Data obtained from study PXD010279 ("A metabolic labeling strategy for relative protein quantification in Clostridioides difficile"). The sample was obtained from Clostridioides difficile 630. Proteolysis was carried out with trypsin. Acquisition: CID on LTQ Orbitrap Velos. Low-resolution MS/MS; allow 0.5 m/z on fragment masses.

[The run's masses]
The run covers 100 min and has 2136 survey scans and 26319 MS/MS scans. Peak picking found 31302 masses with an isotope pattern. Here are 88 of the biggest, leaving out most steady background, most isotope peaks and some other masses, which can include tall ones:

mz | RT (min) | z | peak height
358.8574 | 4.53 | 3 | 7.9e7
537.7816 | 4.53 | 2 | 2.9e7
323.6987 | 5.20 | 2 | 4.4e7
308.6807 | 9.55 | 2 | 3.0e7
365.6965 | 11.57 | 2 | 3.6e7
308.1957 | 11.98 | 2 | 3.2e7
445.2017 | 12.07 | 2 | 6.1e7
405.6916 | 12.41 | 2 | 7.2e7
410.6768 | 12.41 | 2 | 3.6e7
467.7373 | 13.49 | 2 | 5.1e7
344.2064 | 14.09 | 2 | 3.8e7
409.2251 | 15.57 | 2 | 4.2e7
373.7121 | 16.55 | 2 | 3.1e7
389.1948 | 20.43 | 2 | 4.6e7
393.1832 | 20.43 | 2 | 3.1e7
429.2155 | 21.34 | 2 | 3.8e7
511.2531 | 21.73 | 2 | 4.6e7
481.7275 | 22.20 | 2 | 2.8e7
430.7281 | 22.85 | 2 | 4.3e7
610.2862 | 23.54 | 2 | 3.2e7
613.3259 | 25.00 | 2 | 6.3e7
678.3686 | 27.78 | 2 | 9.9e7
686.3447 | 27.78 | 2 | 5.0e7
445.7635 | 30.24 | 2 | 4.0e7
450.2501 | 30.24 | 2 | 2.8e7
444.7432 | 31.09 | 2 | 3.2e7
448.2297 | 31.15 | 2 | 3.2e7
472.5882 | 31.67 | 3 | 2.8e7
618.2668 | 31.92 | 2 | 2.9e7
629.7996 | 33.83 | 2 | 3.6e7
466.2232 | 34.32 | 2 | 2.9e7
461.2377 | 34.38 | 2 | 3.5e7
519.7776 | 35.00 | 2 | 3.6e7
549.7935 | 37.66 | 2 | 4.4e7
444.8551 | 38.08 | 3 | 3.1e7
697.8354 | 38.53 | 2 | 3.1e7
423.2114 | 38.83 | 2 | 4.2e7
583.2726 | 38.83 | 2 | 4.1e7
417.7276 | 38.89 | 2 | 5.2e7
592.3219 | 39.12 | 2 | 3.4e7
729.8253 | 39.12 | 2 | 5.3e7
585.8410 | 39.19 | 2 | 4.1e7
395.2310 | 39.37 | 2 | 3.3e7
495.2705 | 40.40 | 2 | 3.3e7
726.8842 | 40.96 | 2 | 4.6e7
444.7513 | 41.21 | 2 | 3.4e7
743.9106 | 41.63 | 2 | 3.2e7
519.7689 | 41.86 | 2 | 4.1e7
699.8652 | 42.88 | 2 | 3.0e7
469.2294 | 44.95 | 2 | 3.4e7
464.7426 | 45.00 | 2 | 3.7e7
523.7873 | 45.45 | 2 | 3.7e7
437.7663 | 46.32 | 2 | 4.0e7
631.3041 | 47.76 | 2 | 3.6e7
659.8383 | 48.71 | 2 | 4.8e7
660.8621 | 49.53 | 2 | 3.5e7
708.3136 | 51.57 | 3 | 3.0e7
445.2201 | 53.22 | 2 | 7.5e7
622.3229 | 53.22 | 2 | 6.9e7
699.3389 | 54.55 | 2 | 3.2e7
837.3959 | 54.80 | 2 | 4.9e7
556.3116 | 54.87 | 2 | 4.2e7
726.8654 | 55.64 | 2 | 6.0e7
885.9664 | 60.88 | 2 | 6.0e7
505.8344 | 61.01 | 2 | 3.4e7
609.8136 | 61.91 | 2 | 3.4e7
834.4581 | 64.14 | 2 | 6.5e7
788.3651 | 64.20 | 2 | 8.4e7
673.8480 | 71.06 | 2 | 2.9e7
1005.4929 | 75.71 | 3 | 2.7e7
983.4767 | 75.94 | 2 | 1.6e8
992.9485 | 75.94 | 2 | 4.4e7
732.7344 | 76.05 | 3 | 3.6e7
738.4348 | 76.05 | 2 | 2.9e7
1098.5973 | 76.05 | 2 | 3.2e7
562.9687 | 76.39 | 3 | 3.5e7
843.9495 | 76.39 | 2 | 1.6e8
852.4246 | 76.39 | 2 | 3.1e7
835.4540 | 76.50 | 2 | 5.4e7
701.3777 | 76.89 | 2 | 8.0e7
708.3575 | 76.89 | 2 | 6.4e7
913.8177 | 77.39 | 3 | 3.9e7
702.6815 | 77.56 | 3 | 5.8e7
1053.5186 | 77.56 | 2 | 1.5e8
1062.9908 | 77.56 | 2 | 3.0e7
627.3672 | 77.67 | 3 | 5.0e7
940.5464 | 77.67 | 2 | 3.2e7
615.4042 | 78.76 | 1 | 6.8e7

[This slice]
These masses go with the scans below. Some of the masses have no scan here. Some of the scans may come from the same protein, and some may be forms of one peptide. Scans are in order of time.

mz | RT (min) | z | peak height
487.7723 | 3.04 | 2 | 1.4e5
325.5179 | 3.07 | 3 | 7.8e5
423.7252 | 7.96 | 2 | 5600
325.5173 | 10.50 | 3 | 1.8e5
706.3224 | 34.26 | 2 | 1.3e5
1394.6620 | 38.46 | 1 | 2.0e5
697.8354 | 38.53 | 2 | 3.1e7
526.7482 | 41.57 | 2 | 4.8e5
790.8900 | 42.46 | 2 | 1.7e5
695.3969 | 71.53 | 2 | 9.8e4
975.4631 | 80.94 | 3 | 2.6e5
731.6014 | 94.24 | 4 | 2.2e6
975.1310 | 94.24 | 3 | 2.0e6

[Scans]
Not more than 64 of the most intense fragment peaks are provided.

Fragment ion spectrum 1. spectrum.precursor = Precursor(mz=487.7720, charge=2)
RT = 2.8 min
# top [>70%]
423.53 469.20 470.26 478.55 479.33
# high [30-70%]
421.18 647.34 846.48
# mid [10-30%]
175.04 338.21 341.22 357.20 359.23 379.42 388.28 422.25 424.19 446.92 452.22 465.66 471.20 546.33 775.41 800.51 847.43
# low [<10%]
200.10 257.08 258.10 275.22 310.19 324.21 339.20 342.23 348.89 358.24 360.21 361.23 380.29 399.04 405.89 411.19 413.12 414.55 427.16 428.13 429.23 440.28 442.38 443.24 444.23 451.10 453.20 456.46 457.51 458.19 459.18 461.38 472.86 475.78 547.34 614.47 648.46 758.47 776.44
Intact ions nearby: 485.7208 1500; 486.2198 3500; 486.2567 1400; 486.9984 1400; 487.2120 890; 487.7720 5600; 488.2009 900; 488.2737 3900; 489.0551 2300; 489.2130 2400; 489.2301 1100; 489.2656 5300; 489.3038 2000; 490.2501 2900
Annotation: precursor-H2O^2 at 478.55, y8 at 846.48, y6 at 647.34, y7 at 775.41, y8^2 at 424.19, y5 at 546.33, y7-H2O^2 at 379.42, y7^2 at 388.28, y8 isotope at 847.43, b8 at 800.51, y1 at 175.04, y3 at 361.23, y6 isotope at 648.46, y7 isotope at 776.44, b6 at 614.47, b4-H2O at 411.19, b4 at 429.23, b2 at 200.10, y7-NH3 at 758.47, b3-H2O at 310.19, y5 isotope at 547.34, y6^2 at 324.21
Sequences that fit: {"KAQTGKGER": "very strong"}
Source protein: (R)-2-hydroxy-4-methylpentanoate CoA-transferase (hadA, Q5U921)

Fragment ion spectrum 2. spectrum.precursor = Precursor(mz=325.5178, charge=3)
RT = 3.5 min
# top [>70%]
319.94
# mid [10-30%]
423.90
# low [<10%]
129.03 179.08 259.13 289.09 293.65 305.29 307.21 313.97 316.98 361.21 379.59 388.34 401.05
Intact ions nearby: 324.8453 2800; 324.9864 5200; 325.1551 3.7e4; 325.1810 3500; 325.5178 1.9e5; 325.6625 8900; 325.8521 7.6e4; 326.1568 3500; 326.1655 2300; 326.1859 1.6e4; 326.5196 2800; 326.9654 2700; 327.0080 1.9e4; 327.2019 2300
Annotation: precursor-H2O^3 at 319.94, y8^2 at 423.90, y3 at 361.21
Sequences that fit: {"KAQTGKGER": "very strong"}
Source protein: (R)-2-hydroxy-4-methylpentanoate CoA-transferase (hadA, Q5U921)

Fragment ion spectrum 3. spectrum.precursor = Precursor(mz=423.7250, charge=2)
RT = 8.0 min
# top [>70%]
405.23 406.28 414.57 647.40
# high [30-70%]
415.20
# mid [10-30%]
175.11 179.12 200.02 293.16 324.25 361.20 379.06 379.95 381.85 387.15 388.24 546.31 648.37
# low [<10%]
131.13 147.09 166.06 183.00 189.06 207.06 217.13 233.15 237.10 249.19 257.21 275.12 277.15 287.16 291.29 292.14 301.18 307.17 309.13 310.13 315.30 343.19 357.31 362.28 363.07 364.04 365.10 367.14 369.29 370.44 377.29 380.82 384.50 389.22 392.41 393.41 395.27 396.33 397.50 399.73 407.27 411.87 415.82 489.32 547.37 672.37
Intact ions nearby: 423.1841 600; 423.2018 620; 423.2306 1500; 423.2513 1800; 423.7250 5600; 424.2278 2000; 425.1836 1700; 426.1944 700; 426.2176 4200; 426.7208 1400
Compared with scan 1, the neutral mass is about 128.09 Da lighter. Recurring here: that scan's y1, y3, y5, y6 and y6^2. Shifted by that mass: that scan's b4 to 301.18 (b3 here), b8 to 672.37 (b7 here).
Annotation: precursor-H2O^2 at 414.57, y6 at 647.40, y5 at 546.31, y6^2 at 324.25, y3 at 361.20, y6 isotope at 648.37, b2 at 200.02, y1 at 175.11, b2-NH3 at 183.00, b3 at 301.18, b7 at 672.37, y5 isotope at 547.37, y3 isotope at 362.28, y2-NH3 at 287.16, y3-H2O at 343.19, y4 at 489.32
Sequences that fit: {"AQTGKGER": "very strong"}
Source protein: (R)-2-hydroxy-4-methylpentanoate CoA-transferase (hadA, Q5U921)

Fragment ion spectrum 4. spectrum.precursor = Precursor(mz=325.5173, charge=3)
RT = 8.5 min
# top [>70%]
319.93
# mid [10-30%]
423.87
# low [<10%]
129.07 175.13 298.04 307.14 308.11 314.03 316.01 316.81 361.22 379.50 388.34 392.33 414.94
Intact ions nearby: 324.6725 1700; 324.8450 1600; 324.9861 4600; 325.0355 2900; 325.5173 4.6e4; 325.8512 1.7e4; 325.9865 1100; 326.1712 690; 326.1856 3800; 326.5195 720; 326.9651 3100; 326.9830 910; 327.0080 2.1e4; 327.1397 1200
The same neutral mass as scan 1, in a different charge state, but 6 min later. The peaks in common include scan 1's y3, y7^2 and y8^2.
Annotation: precursor-H2O^3 at 319.93, y8^2 at 423.87, y3 at 361.22, y7^2 at 388.34
Sequences that fit: {"KAQTGKGER": "very strong"}
Source protein: (R)-2-hydroxy-4-methylpentanoate CoA-transferase (hadA, Q5U921)

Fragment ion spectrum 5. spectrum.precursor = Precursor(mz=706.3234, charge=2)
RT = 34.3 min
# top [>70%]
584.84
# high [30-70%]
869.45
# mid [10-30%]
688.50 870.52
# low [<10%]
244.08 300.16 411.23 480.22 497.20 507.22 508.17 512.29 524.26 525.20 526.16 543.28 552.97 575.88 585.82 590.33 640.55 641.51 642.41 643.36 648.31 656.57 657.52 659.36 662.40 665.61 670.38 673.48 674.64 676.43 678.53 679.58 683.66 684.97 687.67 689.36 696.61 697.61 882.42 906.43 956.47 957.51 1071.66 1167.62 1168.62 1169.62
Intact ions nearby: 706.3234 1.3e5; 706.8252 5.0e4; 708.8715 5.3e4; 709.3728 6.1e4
Annotation: y10^2 at 584.84, y7 at 869.45, y7 isotope at 870.52, precursor-H2O^2 at 697.61, y10 at 1168.62, y10-H2O^2 at 575.88, b5-H2O at 525.20, y4 at 512.29, y8 at 956.47, y9 at 1071.66, y10 isotope at 1169.62, y8 isotope at 957.51
Sequences that fit: {"ENPN[Deamidated]SPLM[Oxidation]TTYK": "strong"}
Source protein: (R)-2-hydroxy-4-methylpentanoate CoA-transferase (hadA, Q5U921)

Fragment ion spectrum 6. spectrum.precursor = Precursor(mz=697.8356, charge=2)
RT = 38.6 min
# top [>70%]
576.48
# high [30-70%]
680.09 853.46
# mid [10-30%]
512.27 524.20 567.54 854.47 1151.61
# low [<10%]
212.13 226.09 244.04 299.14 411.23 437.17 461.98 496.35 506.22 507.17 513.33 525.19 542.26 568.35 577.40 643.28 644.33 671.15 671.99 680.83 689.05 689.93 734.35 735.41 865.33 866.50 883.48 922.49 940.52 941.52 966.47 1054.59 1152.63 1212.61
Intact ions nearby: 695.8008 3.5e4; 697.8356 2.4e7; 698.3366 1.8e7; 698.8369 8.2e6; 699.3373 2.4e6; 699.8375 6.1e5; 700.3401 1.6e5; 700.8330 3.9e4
Compared with scan 5, the neutral mass is about 16.98 Da lighter. Shared peaks include scan 5's y4. Moved by the same mass, divided by the ion's charge: that scan's y9 to 1054.59, y10 to 1151.61, y10^2 to 576.48.
Annotation: y10^2 at 576.48, y7 at 853.46, y10 at 1151.61, b5-H2O at 524.20, y7 isotope at 854.47, y4 at 512.27, y10-H2O^2 at 567.54, y8 at 940.52, y10 isotope at 1152.63, y5 at 643.28, precursor-H2O^2 at 689.05, b7-H2O at 734.35, b8-H2O at 865.33, y9 at 1054.59, y3 at 411.23, y8 isotope at 941.52, y4 isotope at 513.33, b2 at 244.04, b9-H2O at 966.47, b8 at 883.48, b4-H2O at 437.17, b2-H2O at 226.09, b5 at 542.26, y5 isotope at 644.33, y8-H2O at 922.49
Sequences that fit: {"ENPNSPLMTTYK": "very strong"}
Source protein: (R)-2-hydroxy-4-methylpentanoate CoA-transferase (hadA, Q5U921)

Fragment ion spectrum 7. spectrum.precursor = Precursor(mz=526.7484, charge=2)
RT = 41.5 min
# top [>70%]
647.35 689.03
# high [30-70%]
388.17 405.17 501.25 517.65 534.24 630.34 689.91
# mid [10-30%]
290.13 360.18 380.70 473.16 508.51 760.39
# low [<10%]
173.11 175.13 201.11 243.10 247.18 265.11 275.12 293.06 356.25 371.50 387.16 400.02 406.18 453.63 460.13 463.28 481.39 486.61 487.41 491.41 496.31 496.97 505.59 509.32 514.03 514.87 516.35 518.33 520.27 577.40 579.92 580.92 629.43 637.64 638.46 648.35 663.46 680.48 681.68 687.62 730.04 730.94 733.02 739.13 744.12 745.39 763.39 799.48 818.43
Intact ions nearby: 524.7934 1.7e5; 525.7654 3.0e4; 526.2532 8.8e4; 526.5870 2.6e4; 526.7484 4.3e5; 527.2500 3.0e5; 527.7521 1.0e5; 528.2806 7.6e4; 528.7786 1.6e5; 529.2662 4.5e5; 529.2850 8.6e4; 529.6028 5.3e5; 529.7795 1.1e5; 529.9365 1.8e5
Annotation: y5 at 647.35, y4 at 534.24, y3 at 405.17, b4-H2O at 501.25, b3-H2O at 388.17, b5-H2O at 630.34, precursor-H2O^2 at 517.65, y6 at 760.39, y6^2 at 380.70, y2 at 290.13, b3 at 406.18, b2 at 293.06, a2 at 265.11, b5 at 648.35, b6-H2O at 745.39, b6 at 763.39, b2-H2O at 275.12, y3-H2O at 387.16, y1 at 175.13
Sequences that fit: {"EYILEDDR": "very strong"}
Source protein: (R)-2-hydroxy-4-methylpentanoate CoA-transferase (hadA, Q5U921)

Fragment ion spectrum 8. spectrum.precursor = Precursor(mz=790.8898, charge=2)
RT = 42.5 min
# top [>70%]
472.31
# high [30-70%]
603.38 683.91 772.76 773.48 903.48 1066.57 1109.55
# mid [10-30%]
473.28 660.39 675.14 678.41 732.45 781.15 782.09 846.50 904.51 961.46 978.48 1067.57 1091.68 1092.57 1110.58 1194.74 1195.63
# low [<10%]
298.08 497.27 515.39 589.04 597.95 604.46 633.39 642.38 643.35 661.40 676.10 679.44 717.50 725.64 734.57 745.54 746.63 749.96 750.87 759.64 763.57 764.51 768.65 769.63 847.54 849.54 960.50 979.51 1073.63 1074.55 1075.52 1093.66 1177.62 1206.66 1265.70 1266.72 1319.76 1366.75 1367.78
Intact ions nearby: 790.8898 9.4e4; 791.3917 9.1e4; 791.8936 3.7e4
Annotation: y4 at 472.31, y8 at 903.48, y9 at 1066.57, b10 at 1109.55, y5 at 603.38, y12^2 at 683.91, y10 at 1194.74, y9 isotope at 1067.57, y8 isotope at 904.51, b9 at 978.48, b10-NH3 at 1092.57, y4 isotope at 473.28, b10 isotope at 1110.58, precursor-H2O^2 at 782.09, b6 at 678.41, b9-NH3 at 961.46, y7 at 846.50, y6 at 732.45, b10-H2O at 1091.68, b6-H2O at 660.39, y10 isotope at 1195.63, y5 isotope at 604.46, y11 at 1265.70, y13^2 at 734.57, y12 at 1366.75, b5 at 515.39, b12 at 1319.76, b8 at 849.54, b9 isotope at 979.51, b7-H2O at 717.50, y11^2 at 633.39, b5-H2O at 497.27, y10^2 at 597.95, b11 at 1206.66, y10-NH3 at 1177.62, y11 isotope at 1266.72, b10-NH3 isotope at 1093.66, y7 isotope at 847.54, b9-H2O at 960.50, b6 isotope at 679.44, y12 isotope at 1367.78
Sequences that fit: {"ITTAQYGNEMPLSR": "very strong"}
Source protein: (R)-2-hydroxy-4-methylpentanoate CoA-transferase (hadA, Q5U921)

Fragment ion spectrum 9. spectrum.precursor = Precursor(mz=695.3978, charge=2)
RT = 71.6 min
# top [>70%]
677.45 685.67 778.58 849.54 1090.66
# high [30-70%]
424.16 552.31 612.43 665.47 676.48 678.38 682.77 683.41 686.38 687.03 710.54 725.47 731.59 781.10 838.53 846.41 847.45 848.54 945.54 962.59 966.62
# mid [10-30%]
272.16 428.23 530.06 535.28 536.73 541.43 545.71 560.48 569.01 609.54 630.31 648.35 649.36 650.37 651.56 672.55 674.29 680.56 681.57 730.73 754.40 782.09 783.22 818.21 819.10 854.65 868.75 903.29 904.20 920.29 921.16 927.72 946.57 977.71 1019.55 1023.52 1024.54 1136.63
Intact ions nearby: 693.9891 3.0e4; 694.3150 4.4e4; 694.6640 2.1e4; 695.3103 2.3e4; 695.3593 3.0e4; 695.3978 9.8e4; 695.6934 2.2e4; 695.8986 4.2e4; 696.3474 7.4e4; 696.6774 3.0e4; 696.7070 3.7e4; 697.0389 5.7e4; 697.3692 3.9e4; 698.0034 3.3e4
Annotation: y9 at 1090.66, y6 at 778.58, y7 at 849.54, b7 at 838.53, y8 at 962.59, b6 at 725.47, y5 at 665.47, y4 at 552.31, b5 at 612.43, y3 at 424.16, precursor-H2O^2 at 686.38, b8 at 966.62, b3 at 428.23, b4 at 541.43, a2 at 272.16, y4-NH3 at 535.28, y5-NH3 at 648.35
Sequences that fit: {"WIQLALIQYNK": "very strong"}
Source protein: (R)-2-hydroxy-4-methylpentanoate CoA-transferase (hadA, Q5U921)

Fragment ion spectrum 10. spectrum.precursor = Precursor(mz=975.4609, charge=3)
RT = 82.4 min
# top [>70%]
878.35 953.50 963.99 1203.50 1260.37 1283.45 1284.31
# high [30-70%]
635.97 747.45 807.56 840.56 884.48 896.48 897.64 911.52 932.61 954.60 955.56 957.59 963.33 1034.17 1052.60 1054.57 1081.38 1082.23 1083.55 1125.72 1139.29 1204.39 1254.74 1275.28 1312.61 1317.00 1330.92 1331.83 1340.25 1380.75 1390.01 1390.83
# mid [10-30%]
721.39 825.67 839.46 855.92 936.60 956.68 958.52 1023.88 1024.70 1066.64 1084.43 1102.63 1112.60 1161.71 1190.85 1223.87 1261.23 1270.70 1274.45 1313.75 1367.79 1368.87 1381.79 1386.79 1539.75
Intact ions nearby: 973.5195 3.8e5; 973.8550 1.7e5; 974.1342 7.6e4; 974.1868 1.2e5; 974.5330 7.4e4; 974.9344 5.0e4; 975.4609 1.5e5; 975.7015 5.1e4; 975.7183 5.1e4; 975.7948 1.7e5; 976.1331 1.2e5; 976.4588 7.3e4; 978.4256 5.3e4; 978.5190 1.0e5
Annotation: y21^2 at 1260.37, b21^2 at 1283.45, y20^2 at 1203.50, y8 at 953.50, b7 at 878.35, b22^2 at 1340.25, b23^2 at 1390.01, y19^2 at 1139.29, y18^2 at 1081.38, y22^2 at 1317.00, b10 at 1312.61, y8 isotope at 954.60, y9 at 1052.60, y23^3 at 932.61, y21^3 at 840.56, y17^2 at 1023.88, b19^2 at 1161.71, y18^3 at 721.39, y11 at 1270.70, b10 isotope at 1313.75, y7 at 839.46, b21-H2O^2 at 1274.45, b12 at 1539.75
Sequences that fit: {"EYILEDDRYN[Deamidated]NIDSMVNHVEDLVK": "weak", "EYILEDDRYNN[Deamidated]IDSMVNHVEDLVK": "weak"}
Source protein: (R)-2-hydroxy-4-methylpentanoate CoA-transferase (hadA, Q5U921)

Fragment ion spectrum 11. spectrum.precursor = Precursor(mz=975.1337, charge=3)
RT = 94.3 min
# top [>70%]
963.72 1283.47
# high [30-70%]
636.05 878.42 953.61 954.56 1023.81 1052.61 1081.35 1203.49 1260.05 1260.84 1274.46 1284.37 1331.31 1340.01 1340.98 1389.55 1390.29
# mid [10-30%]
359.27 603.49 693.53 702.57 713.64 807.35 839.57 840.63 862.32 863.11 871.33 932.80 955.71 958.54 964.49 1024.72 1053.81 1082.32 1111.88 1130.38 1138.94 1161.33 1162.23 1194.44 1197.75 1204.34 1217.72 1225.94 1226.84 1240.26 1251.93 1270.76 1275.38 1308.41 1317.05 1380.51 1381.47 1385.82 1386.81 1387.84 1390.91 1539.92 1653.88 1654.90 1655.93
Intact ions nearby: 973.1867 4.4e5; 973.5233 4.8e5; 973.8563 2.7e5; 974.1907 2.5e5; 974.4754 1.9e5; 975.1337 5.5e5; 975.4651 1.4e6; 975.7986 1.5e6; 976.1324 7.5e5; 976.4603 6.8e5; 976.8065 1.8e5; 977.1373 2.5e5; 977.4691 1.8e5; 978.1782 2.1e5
Annotation: b21^2 at 1283.47, b23^2 at 1389.55, y8 at 953.61, y21^2 at 1260.05, y17^2 at 1023.81, b22^2 at 1340.01, y9 at 1052.61, y11^2 at 636.05, y8 isotope at 954.56, y20^2 at 1203.49, y18^2 at 1081.35, b7 at 878.42, y12 at 1385.82, y7 at 839.57, b13 isotope at 1654.90, y6 at 702.57, b20^2 at 1225.94, y11 at 1270.76, b18^2 at 1111.88, b19^2 at 1161.33, y14^2 at 807.35, y19^2 at 1138.94, b13 at 1653.88, y12 isotope at 1386.81, y5 at 603.49, y12^2 at 693.53, b14^2 at 871.33, b11^2 at 713.64, y3 at 359.27, b9 at 1197.75
Sequences that fit: {"EYILEDDRYNNIDSMVNHVEDLVK": "very strong"}
Source protein: (R)-2-hydroxy-4-methylpentanoate CoA-transferase (hadA, Q5U921)

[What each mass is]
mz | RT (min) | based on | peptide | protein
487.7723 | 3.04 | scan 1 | KAQTGKGER | hadA
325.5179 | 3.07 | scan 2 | KAQTGKGER | hadA
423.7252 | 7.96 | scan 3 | AQTGKGER | hadA
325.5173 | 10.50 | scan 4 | KAQTGKGER | hadA
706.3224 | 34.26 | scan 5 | ENPN[Deamidated]SPLM[Oxidation]TTYK | hadA
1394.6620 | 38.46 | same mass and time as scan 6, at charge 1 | ENPNSPLMTTYK | hadA
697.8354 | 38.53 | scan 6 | ENPNSPLMTTYK | hadA
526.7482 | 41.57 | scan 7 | EYILEDDR | hadA
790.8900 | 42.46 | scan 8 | ITTAQYGNEMPLSR | hadA
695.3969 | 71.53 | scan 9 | WIQLALIQYNK | hadA
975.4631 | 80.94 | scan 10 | EYILEDDRYN[Deamidated]NIDSMVNHVEDLVK (site uncertain) | hadA
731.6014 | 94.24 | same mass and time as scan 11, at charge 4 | EYILEDDRYNNIDSMVNHVEDLVK | hadA
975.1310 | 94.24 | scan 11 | EYILEDDRYNNIDSMVNHVEDLVK | hadA

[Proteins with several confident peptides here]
- Scans 1, 2, 3, 4, 5, 6, 7, 8, 9, 10 and 11: 7 peptides of (R)-2-hydroxy-4-methylpentanoate CoA-transferase (hadA, Q5U921). These scans cover residues 189-197, 214-239, 245-255 and 267-290 of its 399 residues.